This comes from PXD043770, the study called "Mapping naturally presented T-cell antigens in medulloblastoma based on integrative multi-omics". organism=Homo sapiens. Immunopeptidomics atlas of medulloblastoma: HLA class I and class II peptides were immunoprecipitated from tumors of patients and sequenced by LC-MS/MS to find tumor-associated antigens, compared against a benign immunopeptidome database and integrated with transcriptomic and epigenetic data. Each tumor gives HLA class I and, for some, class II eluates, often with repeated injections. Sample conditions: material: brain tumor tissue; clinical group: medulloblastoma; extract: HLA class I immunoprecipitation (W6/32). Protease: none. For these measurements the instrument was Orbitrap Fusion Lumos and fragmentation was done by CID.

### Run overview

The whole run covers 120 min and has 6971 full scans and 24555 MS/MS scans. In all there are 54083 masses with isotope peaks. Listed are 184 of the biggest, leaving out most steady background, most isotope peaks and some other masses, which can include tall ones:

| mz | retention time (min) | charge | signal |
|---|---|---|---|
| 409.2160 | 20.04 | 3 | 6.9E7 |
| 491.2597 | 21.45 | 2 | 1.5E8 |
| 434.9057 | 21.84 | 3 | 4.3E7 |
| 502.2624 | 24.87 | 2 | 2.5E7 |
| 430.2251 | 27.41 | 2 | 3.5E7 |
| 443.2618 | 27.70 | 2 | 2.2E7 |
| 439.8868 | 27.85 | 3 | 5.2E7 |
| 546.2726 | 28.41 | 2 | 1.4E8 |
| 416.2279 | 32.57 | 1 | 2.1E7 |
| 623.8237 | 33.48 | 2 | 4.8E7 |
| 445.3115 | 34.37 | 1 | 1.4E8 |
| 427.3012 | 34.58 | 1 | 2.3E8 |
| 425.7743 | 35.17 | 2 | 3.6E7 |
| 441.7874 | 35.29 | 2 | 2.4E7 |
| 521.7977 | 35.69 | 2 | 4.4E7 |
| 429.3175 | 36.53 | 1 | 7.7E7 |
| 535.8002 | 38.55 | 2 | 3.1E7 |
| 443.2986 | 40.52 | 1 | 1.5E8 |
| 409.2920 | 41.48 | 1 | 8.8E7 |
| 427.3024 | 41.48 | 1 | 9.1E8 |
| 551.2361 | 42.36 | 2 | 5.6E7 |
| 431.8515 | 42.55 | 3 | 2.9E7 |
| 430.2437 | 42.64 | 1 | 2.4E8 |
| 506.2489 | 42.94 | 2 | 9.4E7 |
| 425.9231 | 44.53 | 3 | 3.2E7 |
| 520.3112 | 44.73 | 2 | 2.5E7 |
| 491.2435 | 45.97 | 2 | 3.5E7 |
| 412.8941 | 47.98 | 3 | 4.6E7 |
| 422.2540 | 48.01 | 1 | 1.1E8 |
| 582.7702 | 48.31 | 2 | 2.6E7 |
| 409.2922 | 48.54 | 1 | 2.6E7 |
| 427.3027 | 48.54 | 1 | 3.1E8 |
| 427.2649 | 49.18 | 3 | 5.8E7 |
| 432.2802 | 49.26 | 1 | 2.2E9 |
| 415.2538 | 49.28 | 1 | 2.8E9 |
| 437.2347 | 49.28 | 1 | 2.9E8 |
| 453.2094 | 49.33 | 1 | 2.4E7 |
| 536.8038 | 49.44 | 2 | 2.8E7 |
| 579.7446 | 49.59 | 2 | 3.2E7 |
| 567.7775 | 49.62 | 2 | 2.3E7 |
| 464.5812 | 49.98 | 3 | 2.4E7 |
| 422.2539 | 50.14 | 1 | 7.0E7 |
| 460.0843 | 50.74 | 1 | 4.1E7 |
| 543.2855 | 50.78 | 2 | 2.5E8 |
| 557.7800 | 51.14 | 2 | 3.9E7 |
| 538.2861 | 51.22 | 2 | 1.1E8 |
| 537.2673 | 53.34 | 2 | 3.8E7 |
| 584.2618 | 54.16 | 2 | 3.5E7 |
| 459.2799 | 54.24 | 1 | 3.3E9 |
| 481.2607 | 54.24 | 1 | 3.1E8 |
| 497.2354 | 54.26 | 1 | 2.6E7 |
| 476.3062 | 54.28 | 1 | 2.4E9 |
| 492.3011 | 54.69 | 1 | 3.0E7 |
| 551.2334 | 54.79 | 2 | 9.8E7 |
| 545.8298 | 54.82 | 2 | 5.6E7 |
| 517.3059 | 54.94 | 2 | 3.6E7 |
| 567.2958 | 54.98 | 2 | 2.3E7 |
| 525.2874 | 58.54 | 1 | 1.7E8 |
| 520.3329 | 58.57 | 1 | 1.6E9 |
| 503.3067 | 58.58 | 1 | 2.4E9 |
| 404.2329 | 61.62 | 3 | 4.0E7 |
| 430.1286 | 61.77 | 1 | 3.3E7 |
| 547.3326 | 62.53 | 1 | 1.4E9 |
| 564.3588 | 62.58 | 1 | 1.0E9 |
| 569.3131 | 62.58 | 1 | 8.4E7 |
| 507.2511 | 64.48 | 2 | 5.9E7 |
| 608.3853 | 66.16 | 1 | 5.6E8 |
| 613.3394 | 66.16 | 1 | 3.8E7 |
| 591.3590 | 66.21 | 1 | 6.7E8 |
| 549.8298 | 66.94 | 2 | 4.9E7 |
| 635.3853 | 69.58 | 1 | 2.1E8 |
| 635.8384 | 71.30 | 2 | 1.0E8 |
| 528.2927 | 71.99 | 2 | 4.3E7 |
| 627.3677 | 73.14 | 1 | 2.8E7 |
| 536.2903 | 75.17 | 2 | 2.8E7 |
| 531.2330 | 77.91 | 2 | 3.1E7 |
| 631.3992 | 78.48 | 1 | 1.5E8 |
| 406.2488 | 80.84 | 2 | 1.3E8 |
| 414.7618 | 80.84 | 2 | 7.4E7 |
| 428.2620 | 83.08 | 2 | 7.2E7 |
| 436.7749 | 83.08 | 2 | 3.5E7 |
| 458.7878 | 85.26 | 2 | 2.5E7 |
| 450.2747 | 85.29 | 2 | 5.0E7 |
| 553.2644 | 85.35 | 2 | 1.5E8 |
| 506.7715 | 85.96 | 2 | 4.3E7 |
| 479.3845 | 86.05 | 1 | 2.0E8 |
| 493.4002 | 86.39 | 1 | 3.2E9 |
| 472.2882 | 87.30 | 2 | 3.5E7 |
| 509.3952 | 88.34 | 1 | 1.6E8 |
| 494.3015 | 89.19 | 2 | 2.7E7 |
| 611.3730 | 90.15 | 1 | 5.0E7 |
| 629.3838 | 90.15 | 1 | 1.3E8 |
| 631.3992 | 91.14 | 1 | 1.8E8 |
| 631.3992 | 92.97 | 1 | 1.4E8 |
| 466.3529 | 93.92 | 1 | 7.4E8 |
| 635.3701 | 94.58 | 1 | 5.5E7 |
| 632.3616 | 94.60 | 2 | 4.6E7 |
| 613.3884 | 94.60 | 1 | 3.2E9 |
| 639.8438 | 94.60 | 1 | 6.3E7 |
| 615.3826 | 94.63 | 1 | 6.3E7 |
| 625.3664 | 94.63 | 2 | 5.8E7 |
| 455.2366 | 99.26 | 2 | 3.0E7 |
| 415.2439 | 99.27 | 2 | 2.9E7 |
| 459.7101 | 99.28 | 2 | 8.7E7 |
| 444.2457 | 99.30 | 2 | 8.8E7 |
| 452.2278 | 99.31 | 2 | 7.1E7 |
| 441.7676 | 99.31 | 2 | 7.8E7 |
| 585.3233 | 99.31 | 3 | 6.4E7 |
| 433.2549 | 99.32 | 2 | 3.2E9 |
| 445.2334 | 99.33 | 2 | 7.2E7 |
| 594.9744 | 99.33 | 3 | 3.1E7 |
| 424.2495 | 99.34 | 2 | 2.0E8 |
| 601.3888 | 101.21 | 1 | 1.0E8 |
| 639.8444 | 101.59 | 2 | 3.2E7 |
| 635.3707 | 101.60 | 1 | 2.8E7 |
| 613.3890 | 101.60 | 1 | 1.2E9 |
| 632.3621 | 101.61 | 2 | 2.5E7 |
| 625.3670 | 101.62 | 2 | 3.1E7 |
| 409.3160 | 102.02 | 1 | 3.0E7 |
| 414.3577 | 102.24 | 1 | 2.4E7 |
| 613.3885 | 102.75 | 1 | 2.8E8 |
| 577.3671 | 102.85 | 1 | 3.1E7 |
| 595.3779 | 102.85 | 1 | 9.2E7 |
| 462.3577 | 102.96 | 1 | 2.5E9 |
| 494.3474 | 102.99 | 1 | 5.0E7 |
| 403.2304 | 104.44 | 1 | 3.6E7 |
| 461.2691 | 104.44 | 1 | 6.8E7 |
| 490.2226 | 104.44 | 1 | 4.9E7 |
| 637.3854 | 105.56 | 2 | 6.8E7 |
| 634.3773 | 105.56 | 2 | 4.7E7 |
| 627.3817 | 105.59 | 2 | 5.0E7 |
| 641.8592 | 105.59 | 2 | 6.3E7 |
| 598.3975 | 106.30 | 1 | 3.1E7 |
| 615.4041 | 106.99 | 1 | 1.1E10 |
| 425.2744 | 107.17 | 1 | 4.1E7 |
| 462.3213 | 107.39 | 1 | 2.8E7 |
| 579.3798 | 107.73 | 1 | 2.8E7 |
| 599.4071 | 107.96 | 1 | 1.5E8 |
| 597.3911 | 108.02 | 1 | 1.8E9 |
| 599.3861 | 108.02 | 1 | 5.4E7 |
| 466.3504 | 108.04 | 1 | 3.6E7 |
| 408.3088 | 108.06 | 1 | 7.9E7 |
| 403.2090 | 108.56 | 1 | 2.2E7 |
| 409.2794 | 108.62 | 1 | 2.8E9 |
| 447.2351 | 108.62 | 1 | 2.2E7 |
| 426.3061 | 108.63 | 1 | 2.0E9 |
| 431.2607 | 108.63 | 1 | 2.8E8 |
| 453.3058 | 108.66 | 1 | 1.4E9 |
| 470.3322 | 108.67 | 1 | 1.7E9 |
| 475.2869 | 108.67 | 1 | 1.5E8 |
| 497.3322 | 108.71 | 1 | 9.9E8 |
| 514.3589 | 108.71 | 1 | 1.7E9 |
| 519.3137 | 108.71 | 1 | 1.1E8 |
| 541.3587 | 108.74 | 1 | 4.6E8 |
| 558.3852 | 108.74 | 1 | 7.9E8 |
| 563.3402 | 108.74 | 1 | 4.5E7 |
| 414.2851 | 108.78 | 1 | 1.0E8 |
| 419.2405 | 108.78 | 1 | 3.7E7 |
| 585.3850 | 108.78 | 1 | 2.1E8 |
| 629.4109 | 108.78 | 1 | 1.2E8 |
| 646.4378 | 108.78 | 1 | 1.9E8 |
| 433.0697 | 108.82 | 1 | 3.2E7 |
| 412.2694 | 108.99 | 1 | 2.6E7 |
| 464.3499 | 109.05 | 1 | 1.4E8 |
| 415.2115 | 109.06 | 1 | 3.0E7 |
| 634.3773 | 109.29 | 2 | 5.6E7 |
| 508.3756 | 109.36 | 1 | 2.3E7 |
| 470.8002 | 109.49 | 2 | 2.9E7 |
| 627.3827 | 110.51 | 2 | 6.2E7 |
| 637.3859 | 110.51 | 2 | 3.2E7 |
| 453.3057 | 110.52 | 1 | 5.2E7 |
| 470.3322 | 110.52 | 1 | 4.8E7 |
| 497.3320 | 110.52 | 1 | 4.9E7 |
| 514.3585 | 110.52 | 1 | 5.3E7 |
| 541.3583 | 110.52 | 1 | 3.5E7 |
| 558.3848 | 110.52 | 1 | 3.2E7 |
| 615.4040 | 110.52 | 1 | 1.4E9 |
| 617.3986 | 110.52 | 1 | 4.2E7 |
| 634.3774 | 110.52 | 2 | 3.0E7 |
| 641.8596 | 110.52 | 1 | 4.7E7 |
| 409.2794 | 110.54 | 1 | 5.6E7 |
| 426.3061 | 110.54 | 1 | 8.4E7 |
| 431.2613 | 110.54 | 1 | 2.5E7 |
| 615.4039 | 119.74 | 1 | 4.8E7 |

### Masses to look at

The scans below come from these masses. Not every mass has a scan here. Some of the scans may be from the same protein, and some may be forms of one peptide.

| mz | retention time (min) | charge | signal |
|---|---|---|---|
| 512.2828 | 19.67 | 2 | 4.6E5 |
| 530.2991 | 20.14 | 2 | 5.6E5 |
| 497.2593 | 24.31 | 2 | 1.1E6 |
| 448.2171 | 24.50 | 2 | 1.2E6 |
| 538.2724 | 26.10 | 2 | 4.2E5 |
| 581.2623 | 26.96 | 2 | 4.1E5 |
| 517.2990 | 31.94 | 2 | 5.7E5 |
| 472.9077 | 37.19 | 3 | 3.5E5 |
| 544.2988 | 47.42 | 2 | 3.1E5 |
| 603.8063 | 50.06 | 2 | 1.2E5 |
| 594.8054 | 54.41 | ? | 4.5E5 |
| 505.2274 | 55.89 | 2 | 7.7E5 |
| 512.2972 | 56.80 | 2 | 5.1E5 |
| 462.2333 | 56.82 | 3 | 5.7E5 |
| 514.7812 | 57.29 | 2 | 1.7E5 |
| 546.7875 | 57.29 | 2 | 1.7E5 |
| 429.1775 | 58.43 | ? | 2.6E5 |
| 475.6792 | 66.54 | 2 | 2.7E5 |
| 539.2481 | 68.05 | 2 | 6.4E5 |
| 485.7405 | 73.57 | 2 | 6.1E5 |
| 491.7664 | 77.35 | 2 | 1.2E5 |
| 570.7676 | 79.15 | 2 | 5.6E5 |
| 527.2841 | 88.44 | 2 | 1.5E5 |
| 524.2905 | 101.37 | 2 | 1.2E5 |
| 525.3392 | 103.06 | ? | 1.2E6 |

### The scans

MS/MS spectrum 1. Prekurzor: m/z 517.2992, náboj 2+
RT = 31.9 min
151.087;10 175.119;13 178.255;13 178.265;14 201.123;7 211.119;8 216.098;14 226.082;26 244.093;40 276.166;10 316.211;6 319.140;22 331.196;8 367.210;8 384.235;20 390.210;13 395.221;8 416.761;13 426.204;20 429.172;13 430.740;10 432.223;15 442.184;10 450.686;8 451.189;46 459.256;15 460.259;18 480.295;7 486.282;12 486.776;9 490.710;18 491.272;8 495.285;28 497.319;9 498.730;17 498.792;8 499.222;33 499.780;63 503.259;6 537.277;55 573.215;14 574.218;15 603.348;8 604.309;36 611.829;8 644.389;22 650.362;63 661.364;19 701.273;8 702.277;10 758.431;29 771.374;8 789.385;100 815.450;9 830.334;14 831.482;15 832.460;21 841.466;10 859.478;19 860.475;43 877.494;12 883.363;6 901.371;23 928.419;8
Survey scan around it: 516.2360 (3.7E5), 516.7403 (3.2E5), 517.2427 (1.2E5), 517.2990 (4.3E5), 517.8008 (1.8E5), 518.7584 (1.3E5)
Interpreted peaks: y5 = 650.362 | y4 = 537.277 | y7-NH3 = 860.475 | b7 = 758.431 | b6 = 644.389 | b4 = 384.235 | b8 = 859.478 | a8 = 831.482 | y3 = 390.210 | y1 = 175.119 | y7 = 877.494 | b8-H2O = 841.466 | y7-NH3++ = 430.740 | y2 = 276.166 | b5 = 497.319 | y6-NH3++ = 395.221 | b4-NH3 = 367.210 | b5-NH3 = 480.295
Likeliest peptide: GVARIFNTR
Match confidence: very high
Probably mixed in: NEGQTALHY [z=2] - b2 = 244.093 | y2 = 319.140 | b4 = 429.172 | y3 = 432.223 | y4 = 503.259 | y5 = 604.309 | y7 = 789.385

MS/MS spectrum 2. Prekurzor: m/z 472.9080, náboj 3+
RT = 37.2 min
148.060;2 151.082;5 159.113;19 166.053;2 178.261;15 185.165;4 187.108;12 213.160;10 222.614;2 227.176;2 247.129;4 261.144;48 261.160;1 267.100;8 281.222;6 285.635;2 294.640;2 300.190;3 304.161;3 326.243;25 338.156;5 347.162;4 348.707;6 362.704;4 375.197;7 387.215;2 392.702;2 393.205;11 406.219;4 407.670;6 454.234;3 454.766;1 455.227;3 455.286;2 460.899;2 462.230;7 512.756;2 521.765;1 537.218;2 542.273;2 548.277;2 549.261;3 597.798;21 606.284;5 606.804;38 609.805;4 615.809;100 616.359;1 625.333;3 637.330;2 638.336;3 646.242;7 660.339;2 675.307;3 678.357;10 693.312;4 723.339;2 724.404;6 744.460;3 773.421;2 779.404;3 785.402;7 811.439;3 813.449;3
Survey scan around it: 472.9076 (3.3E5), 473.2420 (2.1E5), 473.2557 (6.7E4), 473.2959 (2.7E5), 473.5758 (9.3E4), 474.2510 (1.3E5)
Interpreted peaks: y11++ = 615.809 | y11-H2O++ = 606.804 | a2 = 159.113 | b2 = 187.108 | y3 = 375.197 | y4 = 462.230 | b6 = 724.404 | y6 = 606.284 | y7-H2O++ = 338.156 | y7 = 693.312 | b7++ = 406.219 | y7++ = 347.162 | b6++ = 362.704 | y5 = 549.261 | b7 = 811.439 | y2 = 304.161 | b5 = 625.333 | y7-H2O = 675.307 | b10-H2O++ = 512.756 | y10++ = 542.273 | b11-H2O++ = 548.277 | y4-H2O++ = 222.614 | y6-H2O++ = 294.640 | b10++ = 521.765
Likeliest peptide: SVFKYVSGSSAER
Match confidence: very high

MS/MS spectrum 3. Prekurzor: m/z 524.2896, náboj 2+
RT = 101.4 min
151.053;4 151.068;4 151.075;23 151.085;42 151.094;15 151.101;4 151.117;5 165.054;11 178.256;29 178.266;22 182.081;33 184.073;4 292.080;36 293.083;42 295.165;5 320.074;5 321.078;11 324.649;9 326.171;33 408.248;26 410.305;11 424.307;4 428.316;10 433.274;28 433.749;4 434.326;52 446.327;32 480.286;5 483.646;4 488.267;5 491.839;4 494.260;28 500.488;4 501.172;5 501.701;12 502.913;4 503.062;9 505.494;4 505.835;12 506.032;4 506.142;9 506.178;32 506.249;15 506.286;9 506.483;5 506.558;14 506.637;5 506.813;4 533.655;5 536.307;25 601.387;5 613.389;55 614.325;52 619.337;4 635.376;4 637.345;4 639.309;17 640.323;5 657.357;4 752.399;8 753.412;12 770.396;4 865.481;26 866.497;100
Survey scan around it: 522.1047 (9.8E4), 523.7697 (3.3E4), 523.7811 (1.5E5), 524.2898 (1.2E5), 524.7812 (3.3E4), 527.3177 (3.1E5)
Interpreted peaks: b8 = 866.497 | b3 = 326.171 | y1 = 182.081 | b5-H2O = 494.260 | y3 = 408.248 | y4 = 536.307 | b7 = 753.412 | y2 = 295.165 | b6 = 640.323 | y5 = 635.376
Likeliest peptide: [-17.0265]-QLTSVQLLY
Match confidence: high
Also possible: VSPENIILY [very low]
Another sequence also explains some of the peaks.

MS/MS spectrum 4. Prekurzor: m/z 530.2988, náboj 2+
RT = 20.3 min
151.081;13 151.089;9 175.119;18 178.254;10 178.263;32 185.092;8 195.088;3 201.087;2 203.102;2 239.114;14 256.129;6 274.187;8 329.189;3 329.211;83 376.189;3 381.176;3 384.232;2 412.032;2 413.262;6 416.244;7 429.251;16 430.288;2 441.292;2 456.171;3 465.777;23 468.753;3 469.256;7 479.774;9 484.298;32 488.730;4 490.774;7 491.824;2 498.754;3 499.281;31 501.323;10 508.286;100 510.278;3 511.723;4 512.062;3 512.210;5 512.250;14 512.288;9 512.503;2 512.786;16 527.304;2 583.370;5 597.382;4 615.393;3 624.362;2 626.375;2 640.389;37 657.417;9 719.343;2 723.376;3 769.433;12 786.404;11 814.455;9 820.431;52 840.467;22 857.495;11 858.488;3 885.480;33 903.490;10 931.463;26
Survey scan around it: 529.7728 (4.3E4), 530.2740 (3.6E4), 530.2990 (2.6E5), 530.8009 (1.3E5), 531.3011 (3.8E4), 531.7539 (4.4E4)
Interpreted peaks: y6++ = 329.211 | y6-NH3 = 640.389 | b9 = 885.480 | y4-NH3 = 484.298 | y8-NH3 = 840.467 | y1 = 175.119 | y8++ = 429.251 | y7-NH3 = 769.433 | y8 = 857.495 | b8 = 786.404 | y4 = 501.323 | y9++ = 479.774 | y6 = 657.417 | y2 = 274.187 | b2-H2O = 185.092 | y3-NH3 = 413.262 | b3-H2O = 256.129 | y5-NH3 = 583.370 | b2 = 203.102 | int. AE = 201.087 | y3 = 430.288 | int. GVAR = 384.232
Likeliest peptide: TTAEGVARVR
Match confidence: very high

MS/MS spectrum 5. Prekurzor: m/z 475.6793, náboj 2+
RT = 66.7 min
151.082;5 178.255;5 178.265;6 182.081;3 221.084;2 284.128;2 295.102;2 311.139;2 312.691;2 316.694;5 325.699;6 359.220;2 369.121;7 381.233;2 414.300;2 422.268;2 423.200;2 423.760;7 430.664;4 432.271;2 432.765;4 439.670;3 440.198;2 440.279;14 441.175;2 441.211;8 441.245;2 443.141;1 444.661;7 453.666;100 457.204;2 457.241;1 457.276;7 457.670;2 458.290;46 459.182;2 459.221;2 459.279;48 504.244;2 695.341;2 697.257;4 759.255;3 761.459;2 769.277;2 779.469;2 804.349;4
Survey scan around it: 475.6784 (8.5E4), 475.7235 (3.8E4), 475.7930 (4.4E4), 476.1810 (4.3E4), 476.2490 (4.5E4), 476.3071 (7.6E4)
Interpreted peaks: no assignments
Likeliest peptide: no peptide assigned

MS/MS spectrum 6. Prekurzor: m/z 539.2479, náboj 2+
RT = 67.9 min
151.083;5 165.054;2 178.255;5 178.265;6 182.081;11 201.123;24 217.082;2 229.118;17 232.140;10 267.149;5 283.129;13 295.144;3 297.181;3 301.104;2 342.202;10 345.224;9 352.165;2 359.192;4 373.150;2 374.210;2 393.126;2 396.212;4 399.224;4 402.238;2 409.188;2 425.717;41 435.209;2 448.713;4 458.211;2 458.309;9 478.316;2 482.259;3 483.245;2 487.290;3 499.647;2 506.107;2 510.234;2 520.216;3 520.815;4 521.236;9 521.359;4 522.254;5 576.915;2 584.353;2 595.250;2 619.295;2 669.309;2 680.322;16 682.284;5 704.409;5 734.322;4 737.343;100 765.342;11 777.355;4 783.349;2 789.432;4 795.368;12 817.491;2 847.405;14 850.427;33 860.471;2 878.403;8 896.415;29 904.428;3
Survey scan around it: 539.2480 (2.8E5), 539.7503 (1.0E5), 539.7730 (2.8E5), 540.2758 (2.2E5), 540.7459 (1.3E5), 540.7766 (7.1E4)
Interpreted peaks: b9 = 896.415 | y2 = 283.129 | b8 = 795.368 | y8-H2O = 765.342 | y1 = 182.081 | b9-H2O = 878.403 | a2 = 267.149 | y5-H2O = 522.254 | b7 = 682.284 | y3 = 396.212 | b8-H2O = 777.355 | int. GSLT = 359.192 | b2 = 295.144 | b5-H2O = 520.216 | b6 = 595.250 | y4 = 483.245 | y6 = 669.309 | b4 = 409.188 | b3 = 352.165 | y8 = 783.349
Likeliest peptide: FFGGEGSLTY
Match confidence: very high

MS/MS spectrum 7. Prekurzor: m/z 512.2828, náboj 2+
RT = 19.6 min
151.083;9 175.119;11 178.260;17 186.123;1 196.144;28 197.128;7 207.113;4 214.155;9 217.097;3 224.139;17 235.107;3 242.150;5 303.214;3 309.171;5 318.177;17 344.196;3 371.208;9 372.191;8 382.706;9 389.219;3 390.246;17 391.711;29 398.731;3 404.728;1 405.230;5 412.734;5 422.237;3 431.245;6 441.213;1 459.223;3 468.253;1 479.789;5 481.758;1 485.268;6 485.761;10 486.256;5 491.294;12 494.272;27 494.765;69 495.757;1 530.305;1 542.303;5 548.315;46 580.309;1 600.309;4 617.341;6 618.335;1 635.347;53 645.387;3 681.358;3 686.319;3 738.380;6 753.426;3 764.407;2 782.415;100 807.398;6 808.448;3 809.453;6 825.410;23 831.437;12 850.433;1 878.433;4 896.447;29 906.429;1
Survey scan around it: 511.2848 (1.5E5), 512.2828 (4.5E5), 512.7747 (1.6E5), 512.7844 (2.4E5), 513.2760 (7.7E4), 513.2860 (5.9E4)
Interpreted peaks: y7 = 782.415 | y6 = 635.347 | y5 = 548.315 | y7++ = 391.711 | y3 = 390.246 | b2-H2O = 224.139 | y6++ = 318.177 | y4 = 491.294 | b8-H2O = 831.437 | y1 = 175.119 | y7-H2O++ = 382.706 | a2 = 214.155 | b3-H2O = 371.208 | b3-NH3 = 372.191 | y6-H2O = 617.341 | b2 = 242.150 | y6-H2O++ = 309.171 | int. FS-CO = 207.113 | y2 = 303.214 | int. FS = 235.107 | b4-NH3 = 459.223 | b3 = 389.219 | int. FS-H2O = 217.097 | y7-H2O = 764.407 | y5-H2O = 530.305
Likeliest peptide: QIFSGTSKR
Match confidence: very high
Probably mixed in: KASGTLREY [z=2] - b4 = 344.196 | y4 = 580.309 | y5 = 681.358 | y6 = 738.380 | y7 = 825.410 | y8 = 896.447

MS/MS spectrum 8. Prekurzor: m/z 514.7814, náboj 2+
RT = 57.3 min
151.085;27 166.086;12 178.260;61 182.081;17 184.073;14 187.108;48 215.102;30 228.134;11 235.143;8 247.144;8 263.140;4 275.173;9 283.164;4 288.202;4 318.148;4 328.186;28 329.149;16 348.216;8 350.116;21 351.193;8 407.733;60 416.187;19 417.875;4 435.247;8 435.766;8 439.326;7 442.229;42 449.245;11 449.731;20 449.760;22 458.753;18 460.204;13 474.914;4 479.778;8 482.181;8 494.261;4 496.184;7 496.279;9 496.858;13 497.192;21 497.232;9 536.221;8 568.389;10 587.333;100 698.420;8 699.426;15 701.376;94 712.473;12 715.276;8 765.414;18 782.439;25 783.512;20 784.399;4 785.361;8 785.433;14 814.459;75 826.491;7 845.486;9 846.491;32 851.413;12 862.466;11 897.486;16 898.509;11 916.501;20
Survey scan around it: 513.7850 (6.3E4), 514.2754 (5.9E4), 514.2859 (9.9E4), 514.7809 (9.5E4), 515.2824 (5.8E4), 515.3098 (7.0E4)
Interpreted peaks: y5 = 587.333 | y6 = 701.376 | y7 = 814.459 | y7++ = 407.733 | a2 = 187.108 | b4 = 442.229 | b2 = 215.102 | b3 = 328.186 | int. IN = 228.134 | y6++ = 351.193 | y2 = 288.202
Likeliest peptide: DVINPMALR
Match confidence: very high
Probably mixed in: VM[+15.9949]APRTLLL [z=2] - b3 = 318.148 | y6 = 712.473 | y7 = 783.512 | b7 = 785.433

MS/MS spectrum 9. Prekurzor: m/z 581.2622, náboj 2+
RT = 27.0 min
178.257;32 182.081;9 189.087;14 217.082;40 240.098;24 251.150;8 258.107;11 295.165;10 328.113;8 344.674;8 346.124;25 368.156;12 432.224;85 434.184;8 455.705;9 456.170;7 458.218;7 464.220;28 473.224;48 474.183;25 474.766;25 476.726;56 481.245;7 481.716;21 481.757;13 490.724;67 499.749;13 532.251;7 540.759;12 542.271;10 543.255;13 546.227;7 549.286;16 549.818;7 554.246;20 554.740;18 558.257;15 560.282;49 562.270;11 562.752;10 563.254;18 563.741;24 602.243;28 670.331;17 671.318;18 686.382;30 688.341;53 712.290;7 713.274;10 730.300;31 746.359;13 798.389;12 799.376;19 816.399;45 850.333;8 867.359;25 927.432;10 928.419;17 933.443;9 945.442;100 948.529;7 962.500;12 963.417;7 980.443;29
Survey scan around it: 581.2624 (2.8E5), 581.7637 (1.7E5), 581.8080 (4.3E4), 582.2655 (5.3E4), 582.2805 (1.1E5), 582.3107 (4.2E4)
Interpreted peaks: y7 = 945.442 | y3 = 432.224 | b8++ = 490.724 | y5 = 688.341 | y4 = 560.282 | y7++ = 473.224 | y6 = 816.399 | b2 = 217.082 | b6 = 730.300 | b8 = 980.443 | b5 = 602.243 | y7-H2O++ = 464.220 | b4 = 474.183 | b7 = 867.359 | b3 = 346.124 | int. EQ-H2O = 240.098 | b8-H2O++ = 481.716 | y6-NH3 = 799.376 | y5-NH3 = 671.318 | y7-NH3 = 928.419 | a2 = 189.087 | y4-NH3 = 543.255 | int. EQ = 258.107 | y7-H2O = 927.432 | y2 = 295.165 | b6-NH3 = 713.274 | y4-H2O = 542.271 | y1 = 182.081 | b7-NH3 = 850.333 | int. HL = 251.150 | b7++ = 434.184 | b3-H2O = 328.113 | y5++ = 344.674 | b4-H2O = 456.170 | b8-NH3 = 963.417 | b6-H2O = 712.290
Likeliest peptide: SEEQQQHLY
Match confidence: very high

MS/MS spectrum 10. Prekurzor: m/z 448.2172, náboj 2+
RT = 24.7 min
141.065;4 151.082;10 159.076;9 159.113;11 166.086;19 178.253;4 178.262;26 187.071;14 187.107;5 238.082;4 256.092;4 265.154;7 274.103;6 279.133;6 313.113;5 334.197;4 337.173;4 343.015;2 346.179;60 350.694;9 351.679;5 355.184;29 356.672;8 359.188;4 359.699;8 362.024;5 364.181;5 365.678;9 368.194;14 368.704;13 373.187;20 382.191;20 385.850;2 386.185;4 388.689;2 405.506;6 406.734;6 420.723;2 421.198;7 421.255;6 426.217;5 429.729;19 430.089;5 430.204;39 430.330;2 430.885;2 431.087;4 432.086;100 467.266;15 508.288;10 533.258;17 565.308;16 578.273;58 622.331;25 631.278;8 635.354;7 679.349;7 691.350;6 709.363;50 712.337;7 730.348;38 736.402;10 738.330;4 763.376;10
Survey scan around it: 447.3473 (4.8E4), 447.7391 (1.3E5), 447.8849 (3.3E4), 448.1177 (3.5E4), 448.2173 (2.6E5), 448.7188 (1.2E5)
Interpreted peaks: y7-H2O++ = 346.179 | y7 = 709.363 | b8 = 730.348 | y7++ = 355.184 | y6 = 622.331 | y1 = 166.086 | y5 = 565.308 | b2 = 187.071 | y4 = 508.288 | b8++ = 365.678 | a2 = 159.076 | b8-H2O++ = 356.672 | b7 = 631.278 | b8-H2O = 712.337 | y2 = 265.154 | b3 = 274.103 | y7-H2O = 691.350 | y3 = 421.255 | b4-H2O = 313.113 | b3-H2O = 256.092
Likeliest peptide: GESGGSRVF
Match confidence: very high

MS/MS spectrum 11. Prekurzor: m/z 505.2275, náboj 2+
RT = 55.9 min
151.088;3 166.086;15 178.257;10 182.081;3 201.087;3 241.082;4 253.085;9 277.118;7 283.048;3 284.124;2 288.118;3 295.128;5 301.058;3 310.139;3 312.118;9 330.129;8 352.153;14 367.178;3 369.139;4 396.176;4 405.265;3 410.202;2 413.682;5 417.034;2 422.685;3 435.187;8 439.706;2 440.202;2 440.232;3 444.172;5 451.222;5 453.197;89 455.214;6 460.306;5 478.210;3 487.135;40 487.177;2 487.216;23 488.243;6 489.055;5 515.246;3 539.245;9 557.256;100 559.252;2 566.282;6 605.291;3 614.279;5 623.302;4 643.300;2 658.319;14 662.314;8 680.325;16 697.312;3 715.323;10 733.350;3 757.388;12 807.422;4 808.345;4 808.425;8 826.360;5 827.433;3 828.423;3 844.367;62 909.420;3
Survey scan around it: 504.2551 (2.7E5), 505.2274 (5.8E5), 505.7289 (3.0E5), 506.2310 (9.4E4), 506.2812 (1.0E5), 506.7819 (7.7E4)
Interpreted peaks: b6 = 557.256 | y4 = 453.197 | b9 = 844.367 | y7 = 680.325 | y1 = 166.086 | b8 = 715.323 | b3-H2O = 312.118 | b6-H2O = 539.245 | y4-H2O = 435.187 | b3 = 330.129 | y7-H2O = 662.314 | y2-H2O = 277.118 | y5 = 566.282 | b5 = 444.172 | y2 = 295.128 | b7 = 614.279 | b9-H2O = 826.360 | y3 = 396.176 | b2-H2O = 241.082 | b4-H2O = 369.139 | y6 = 623.302 | y8-H2O = 733.350 | b8-H2O = 697.312 | y6-H2O = 605.291 | int. EA = 201.087 | int. GTE = 288.118
Likeliest peptide: EEAGGLGTEF
Match confidence: very high

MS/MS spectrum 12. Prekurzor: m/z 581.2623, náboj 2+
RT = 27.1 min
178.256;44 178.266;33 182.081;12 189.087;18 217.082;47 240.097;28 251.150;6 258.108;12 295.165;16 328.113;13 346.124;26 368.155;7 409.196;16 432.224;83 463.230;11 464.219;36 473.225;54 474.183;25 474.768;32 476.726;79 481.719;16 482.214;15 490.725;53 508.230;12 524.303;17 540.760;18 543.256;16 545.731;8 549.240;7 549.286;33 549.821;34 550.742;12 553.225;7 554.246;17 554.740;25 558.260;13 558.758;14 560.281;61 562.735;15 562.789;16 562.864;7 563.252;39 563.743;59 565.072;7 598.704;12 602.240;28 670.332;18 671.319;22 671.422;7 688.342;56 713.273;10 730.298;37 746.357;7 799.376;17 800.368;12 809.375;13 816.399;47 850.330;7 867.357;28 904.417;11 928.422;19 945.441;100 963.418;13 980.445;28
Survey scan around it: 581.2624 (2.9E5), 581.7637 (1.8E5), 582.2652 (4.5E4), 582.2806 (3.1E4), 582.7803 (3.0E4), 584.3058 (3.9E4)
Same precursor as scan 9 and at about the same time. Shared peaks include that scan's y1, y2, y3, y4, y5, y6, y7 and y7++.
Interpreted peaks: y7 = 945.441 | y3 = 432.224 | y4 = 560.281 | y5 = 688.342 | y7++ = 473.225 | b8++ = 490.725 | b2 = 217.082 | y6 = 816.399 | b6 = 730.298 | y7-H2O++ = 464.219 | int. EQ-H2O = 240.097 | b8 = 980.445 | b7 = 867.357 | b5 = 602.240 | b3 = 346.124 | b4 = 474.183 | y5-NH3 = 671.319 | y7-NH3 = 928.422 | a2 = 189.087 | y6-NH3 = 799.376 | y2 = 295.165 | y4-NH3 = 543.256 | b8-H2O++ = 481.719 | b8-NH3++ = 482.214 | b3-H2O = 328.113 | b8-NH3 = 963.418 | y1 = 182.081 | int. EQ = 258.108 | b6-NH3 = 713.273 | b7-NH3 = 850.330 | int. HL = 251.150
Likeliest peptide: SEEQQQHLY
Match confidence: very high

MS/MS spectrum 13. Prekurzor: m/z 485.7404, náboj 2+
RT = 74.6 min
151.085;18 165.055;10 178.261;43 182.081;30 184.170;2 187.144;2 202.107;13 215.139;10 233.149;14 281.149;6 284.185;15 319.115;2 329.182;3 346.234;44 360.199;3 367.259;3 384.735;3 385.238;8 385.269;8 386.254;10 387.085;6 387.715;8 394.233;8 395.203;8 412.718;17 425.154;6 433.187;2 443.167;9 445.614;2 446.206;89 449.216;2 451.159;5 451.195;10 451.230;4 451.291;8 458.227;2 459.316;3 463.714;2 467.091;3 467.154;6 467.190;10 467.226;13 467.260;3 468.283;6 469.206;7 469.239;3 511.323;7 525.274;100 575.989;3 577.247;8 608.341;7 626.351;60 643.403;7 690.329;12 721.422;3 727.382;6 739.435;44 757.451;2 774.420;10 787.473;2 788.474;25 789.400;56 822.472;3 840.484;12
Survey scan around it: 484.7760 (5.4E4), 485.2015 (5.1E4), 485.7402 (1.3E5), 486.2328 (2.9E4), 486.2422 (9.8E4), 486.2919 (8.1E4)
Interpreted peaks: y4 = 525.274 | b5 = 446.206 | b8 = 789.400 | y1 = 182.081 | b7 = 690.329 | y3 = 394.233 | b6 = 577.247 | y2 = 281.149
Likeliest peptide: GAM[+15.9949]GIMLVY
Match confidence: very high
Probably mixed in: TINPSIITL [z=2] - b2 = 215.139 | y2 = 233.149 | b3 = 329.182 | y3 = 346.234 | y4 = 459.316 | b6 = 626.351 | y6 = 643.403 | b7 = 739.435 | b8 = 840.484

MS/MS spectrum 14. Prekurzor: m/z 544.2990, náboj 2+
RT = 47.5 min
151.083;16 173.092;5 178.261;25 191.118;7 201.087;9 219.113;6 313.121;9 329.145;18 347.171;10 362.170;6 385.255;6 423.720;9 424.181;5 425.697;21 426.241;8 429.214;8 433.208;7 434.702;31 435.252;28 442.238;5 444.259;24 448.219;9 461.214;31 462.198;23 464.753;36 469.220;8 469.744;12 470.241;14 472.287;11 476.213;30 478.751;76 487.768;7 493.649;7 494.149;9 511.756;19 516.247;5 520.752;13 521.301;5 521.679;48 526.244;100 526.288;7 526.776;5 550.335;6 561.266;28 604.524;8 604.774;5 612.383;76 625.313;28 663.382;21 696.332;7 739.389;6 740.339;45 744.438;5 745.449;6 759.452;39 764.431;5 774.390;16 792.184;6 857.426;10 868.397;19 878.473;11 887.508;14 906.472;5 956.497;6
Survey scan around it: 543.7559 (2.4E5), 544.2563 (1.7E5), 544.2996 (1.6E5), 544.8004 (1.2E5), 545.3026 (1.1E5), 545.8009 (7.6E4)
Interpreted peaks: b8++ = 478.751 | y5 = 612.383 | y6 = 759.452 | b4 = 476.213 | y7++ = 444.259 | b3 = 329.145 | b8-NH3++ = 470.241 | y7 = 887.508 | b8-H2O++ = 469.744 | b7 = 857.426 | a4 = 448.219 | b2 = 201.087 | b7++ = 429.214 | b8 = 956.497 | a2 = 173.092
Likeliest peptide: AEQFPRQVL
Match confidence: very high
Probably mixed in: FAQDVGRM[+15.9949]F [z=2] - b2 = 219.113 | y2 = 313.121 | b3 = 347.171 | b4 = 462.198 | y3 = 469.220 | y4 = 526.244 | b5 = 561.266 | y5 = 625.313 | y6 = 740.339 | b7 = 774.390 | y7 = 868.397

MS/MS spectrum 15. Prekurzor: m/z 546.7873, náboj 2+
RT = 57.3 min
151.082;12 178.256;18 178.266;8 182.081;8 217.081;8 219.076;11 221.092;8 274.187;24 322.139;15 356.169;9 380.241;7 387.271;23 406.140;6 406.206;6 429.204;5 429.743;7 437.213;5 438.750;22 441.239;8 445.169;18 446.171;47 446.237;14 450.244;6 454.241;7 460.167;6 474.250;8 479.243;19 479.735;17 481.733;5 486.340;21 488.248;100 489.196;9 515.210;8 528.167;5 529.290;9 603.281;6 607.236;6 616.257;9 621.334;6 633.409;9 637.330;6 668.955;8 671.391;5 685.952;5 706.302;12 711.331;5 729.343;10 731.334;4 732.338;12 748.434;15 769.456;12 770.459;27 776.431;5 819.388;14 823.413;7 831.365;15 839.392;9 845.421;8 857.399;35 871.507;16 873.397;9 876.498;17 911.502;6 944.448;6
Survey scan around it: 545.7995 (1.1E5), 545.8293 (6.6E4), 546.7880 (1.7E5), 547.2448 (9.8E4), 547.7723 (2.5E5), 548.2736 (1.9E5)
Interpreted peaks: b8++ = 488.248 | y2 = 274.187 | y3 = 387.271 | y7++ = 438.750 | y4 = 486.340 | b8-H2O++ = 479.243 | y7 = 876.498 | b8-NH3++ = 479.735 | y6 = 748.434 | b7 = 819.388 | b6 = 706.302 | y5 = 633.409 | b2 = 217.081 | y7-H2O++ = 429.743 | b5 = 607.236 | b4 = 460.167
Likeliest peptide: SEQDFVLRV
Match confidence: very high

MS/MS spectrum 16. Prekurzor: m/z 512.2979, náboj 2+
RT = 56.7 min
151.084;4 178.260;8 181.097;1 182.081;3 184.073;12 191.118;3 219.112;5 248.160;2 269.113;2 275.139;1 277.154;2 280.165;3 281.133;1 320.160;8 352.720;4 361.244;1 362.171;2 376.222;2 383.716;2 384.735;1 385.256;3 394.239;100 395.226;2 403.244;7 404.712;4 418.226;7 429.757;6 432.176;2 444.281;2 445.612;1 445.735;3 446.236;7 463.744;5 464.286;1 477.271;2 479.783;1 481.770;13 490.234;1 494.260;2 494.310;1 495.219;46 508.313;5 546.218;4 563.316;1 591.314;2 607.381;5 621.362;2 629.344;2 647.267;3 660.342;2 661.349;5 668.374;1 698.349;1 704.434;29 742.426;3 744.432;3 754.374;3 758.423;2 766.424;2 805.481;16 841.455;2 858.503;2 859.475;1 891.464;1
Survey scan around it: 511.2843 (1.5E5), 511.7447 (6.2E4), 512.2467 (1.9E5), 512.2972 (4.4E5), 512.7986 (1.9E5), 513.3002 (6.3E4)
Interpreted peaks: y7-H2O++ = 394.239 | y6 = 704.434 | y7 = 805.481 | b3 = 320.160 | y7++ = 403.244 | y8-H2O++ = 429.757 | y5 = 607.381 | b2 = 219.112 | y4 = 508.313 | y6++ = 352.720 | a2 = 191.118 | y2 = 248.160 | b7-H2O = 758.423 | y8-H2O = 858.503 | y3 = 361.244 | b8-H2O = 859.475
Likeliest peptide: FATPVFITK
Match confidence: very high

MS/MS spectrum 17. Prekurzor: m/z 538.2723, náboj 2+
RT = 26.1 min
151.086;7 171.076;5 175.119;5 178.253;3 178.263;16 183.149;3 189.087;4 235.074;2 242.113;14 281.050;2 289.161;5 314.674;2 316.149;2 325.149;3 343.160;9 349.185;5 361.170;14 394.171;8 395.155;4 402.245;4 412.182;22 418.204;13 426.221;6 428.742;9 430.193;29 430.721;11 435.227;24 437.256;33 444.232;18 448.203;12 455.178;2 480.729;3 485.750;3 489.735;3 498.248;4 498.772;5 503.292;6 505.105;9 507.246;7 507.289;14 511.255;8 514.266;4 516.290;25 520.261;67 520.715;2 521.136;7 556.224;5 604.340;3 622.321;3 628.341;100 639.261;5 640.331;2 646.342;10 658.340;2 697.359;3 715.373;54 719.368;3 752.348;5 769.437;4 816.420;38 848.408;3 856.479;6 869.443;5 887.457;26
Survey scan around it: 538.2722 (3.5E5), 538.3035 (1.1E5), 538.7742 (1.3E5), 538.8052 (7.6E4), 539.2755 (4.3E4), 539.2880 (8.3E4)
Interpreted peaks: y6 = 628.341 | y8 = 816.420 | b5-H2O = 430.193 | y9 = 887.457 | y9-H2O++ = 435.227 | y9++ = 444.232 | b4 = 361.170 | b3-H2O = 242.113 | y4 = 418.204 | b5 = 448.203 | b4-H2O = 343.160 | y7-H2O++ = 349.185 | b2-H2O = 171.076 | y9-H2O = 869.443 | y1 = 175.119 | b2 = 189.087 | y5-NH3 = 514.266 | y10-H2O++ = 485.750 | b7 = 658.340 | b7-H2O = 640.331 | y6++ = 314.674
Likeliest peptide: STATSPLGGER
Match confidence: very high

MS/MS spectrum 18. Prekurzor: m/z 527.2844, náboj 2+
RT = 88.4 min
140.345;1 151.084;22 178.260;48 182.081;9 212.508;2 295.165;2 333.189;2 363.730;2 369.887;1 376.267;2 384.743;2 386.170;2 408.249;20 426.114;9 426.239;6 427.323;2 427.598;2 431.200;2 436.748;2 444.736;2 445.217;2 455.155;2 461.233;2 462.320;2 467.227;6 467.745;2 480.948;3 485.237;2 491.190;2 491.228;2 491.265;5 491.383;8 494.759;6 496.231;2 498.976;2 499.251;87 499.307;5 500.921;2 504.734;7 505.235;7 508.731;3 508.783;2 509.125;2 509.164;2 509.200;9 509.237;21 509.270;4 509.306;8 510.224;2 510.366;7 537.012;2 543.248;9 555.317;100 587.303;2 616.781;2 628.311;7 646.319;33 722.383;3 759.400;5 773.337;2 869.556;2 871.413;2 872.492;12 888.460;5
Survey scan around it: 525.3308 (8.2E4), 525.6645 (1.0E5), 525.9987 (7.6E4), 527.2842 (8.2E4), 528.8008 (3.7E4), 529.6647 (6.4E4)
Interpreted peaks: y4 = 555.317 | b6 = 499.251 | b7 = 646.319 | y3 = 408.249 | b9 = 872.492 | y1 = 182.081 | b7-H2O = 628.311 | b8 = 759.400 | y2 = 295.165
Likeliest peptide: AAASPTFLLY
Match confidence: high

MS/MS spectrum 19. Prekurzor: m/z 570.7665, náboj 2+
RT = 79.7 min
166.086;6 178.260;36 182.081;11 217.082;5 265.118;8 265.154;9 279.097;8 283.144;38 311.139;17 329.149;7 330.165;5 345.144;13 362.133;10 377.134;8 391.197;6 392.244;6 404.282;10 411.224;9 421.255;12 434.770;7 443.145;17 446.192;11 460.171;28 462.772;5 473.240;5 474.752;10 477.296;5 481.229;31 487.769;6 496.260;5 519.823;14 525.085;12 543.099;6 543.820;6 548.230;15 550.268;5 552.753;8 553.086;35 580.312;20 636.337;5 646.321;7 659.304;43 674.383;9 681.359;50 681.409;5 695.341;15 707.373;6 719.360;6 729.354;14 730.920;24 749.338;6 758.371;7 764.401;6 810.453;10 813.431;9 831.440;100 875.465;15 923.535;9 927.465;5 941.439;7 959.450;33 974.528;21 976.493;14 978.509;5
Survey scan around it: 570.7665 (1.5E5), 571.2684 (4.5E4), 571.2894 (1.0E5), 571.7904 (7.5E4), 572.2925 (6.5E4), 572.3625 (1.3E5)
Interpreted peaks: b8 = 959.450 | b5 = 580.312 | b6 = 695.341 | y2 = 345.144 | y3 = 446.192 | y1 = 182.081 | b8-H2O = 941.439
Likeliest peptide: IFTAFDTYY
Match confidence: high
Probably mixed in: SEIELFRVF [z=2] - y1 = 166.086 | b2 = 217.082 | y2 = 265.154 | b3 = 330.165 | y3 = 421.255 | y5 = 681.409 | b6 = 719.360 | y6 = 810.453 | b7 = 875.465 | y7 = 923.535 | b8 = 974.528

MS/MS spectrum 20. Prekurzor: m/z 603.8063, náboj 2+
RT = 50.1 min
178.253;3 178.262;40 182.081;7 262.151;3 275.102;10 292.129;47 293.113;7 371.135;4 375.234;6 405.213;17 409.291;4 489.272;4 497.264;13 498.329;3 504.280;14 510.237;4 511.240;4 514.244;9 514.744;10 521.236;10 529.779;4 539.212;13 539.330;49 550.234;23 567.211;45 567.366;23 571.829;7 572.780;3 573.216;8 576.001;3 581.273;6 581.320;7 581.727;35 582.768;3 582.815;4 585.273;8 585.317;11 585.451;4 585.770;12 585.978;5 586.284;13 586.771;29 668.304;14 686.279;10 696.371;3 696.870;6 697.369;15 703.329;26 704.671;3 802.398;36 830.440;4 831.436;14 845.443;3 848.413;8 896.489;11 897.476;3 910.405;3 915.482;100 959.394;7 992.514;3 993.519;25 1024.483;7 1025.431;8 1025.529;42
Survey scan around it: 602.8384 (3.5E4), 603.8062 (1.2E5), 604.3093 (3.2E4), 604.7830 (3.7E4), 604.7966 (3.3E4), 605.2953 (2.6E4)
Interpreted peaks: y7 = 915.482 | b2 = 292.129 | b8 = 1025.529 | y6 = 802.398 | y5 = 703.329 | b3 = 405.213 | b4 = 504.280 | b7 = 896.489 | b2-NH3 = 275.102 | y1 = 182.081 | y2-H2O = 293.113 | y7-H2O = 897.476
Likeliest peptide: YQLVKTYEY
Match confidence: very high

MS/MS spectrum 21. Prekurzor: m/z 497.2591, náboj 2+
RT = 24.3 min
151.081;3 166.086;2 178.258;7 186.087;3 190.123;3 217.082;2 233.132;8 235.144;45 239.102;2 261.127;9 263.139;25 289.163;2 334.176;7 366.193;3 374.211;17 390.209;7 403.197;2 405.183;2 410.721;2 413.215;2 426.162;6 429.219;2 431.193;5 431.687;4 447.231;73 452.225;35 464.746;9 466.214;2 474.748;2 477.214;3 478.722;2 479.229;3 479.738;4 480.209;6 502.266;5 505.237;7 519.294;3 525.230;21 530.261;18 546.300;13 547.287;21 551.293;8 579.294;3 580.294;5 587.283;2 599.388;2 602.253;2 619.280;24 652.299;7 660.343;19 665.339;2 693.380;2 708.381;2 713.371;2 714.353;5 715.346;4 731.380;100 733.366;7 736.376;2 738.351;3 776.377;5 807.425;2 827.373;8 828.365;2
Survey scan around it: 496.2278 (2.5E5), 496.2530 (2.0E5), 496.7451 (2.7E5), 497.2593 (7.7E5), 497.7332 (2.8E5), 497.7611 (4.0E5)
Interpreted peaks: y7 = 731.380 | y4 = 447.231 | a2 = 235.144 | b2 = 263.139 | b5 = 547.287 | y6 = 660.343 | b5-NH3 = 530.261 | y5 = 546.300 | b3 = 334.176 | y3 = 390.209 | y7-NH3 = 714.353 | b4-NH3 = 431.193 | a5 = 519.294 | y7++ = 366.193 | int. AN = 186.087 | b6-NH3 = 587.283 | y4-H2O = 429.219 | y7-H2O = 713.371 | y2 = 289.163
Likeliest peptide: YVANVGTNR
Match confidence: very high

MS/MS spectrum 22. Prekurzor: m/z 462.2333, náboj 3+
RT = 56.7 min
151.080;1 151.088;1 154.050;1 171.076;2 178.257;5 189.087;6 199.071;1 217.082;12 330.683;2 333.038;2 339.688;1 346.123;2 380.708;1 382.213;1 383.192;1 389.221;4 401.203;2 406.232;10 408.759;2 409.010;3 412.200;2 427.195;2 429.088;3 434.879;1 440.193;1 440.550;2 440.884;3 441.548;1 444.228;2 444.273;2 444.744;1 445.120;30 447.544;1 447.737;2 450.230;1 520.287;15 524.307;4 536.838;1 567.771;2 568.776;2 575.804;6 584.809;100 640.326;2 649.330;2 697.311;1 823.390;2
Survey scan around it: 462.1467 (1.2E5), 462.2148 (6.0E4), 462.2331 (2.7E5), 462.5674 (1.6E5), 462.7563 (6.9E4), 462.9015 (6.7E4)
Interpreted peaks: y9++ = 584.809 | y8++ = 520.287 | b2 = 217.082 | y6++ = 406.232 | a2 = 189.087 | y9-H2O++ = 575.804 | y10-H2O++ = 640.326 | y10++ = 649.330 | b3 = 346.123 | b2-H2O = 199.071
Likeliest peptide: SEELDGLFRRY
Match confidence: high

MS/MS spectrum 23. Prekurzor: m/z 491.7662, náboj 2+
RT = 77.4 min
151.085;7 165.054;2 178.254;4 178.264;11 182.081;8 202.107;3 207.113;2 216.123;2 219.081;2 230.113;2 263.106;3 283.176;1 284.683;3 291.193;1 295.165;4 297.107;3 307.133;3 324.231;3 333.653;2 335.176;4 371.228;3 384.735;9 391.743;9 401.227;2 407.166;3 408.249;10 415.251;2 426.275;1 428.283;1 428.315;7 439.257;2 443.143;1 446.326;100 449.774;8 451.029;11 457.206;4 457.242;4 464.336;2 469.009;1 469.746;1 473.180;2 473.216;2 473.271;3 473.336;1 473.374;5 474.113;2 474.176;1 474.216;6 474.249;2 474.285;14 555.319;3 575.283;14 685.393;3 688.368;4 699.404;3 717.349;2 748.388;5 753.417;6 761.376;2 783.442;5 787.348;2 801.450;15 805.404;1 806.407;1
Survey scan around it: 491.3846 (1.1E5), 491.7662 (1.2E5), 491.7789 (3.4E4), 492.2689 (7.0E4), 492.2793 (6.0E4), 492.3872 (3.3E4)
Relative to scan 18, the neutral mass is about 71.04 Da lighter. The peaks in common include scan 18's y1, y2, y3 and y4. Shifted by that mass: that scan's b7 to 575.283 (b6 here), b8 to 688.368 (b7 here), b9 to 801.450 (b8 here).
Interpreted peaks: b8 = 801.450 | b6 = 575.283 | y3 = 408.249 | y1 = 182.081 | y6 = 753.417 | b8-H2O = 783.442 | y2 = 295.165 | b7 = 688.368 | y4 = 555.319 | b3 = 230.113
Likeliest peptide: AASPTFLLY
Match confidence: very high

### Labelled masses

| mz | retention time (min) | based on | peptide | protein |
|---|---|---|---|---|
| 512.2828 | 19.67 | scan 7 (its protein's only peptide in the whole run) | QIFSGTSKR | NMI (rests on one peptide) |
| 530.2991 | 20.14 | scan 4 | TTAEGVARVR | GRIA2 (or a close relative) |
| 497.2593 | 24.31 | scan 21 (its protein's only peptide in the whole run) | YVANVGTNR | TAB1 (rests on one peptide) |
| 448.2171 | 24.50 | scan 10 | GESGGSRVF | NES |
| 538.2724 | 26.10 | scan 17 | STATSPLGGER | LIMCH1 |
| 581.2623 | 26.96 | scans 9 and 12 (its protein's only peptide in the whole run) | SEEQQQHLY | AKAP6 (rests on one peptide) |
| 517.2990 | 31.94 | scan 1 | GVARIFNTR | MON2 |
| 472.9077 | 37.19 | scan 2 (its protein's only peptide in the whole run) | SVFKYVSGSSAER | RHBDD2 (rests on one peptide) |
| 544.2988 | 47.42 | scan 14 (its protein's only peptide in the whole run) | AEQFPRQVL | BTF3L4 (rests on one peptide) |
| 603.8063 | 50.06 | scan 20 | YQLVKTYEY | IPO8 |
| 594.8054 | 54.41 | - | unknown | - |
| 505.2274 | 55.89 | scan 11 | EEAGGLGTEF | NES |
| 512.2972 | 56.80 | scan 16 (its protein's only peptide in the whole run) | FATPVFITK | SLC15A3 (rests on one peptide) |
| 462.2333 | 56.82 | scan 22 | SEELDGLFRRY | MEF2D |
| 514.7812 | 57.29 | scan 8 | DVINPMALR | SART1 |
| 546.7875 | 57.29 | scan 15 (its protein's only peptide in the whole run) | SEQDFVLRV | PIK3CG (rests on one peptide) |
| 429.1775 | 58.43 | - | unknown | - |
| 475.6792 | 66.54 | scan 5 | unknown | - |
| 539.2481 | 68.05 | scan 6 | FFGGEGSLTY | MANSC1 |
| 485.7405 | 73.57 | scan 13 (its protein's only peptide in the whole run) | GAM[+15.9949]GIMLVY | RAB8A (or a close relative) (rests on one peptide) |
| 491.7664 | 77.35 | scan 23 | AASPTFLLY | CD8A |
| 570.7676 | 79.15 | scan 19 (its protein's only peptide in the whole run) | IFTAFDTYY | EFCAB11 (rests on one peptide) |
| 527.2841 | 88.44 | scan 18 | AAASPTFLLY | CD8A |
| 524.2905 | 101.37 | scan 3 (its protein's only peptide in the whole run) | [-17.0265]-QLTSVQLLY | VPS13A (rests on one peptide) |
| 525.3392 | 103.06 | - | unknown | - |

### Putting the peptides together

- Scans 10 and 11: 2 peptides of Nestin (NES, P48681). These scans cover residues 482-490 and 1145-1154 of its 1621 residues.
- Scans 18 and 23: 2 peptides of T-cell surface glycoprotein CD8 alpha chain (CD8A, P01732). These scans cover residues 63-72 of its 235 residues.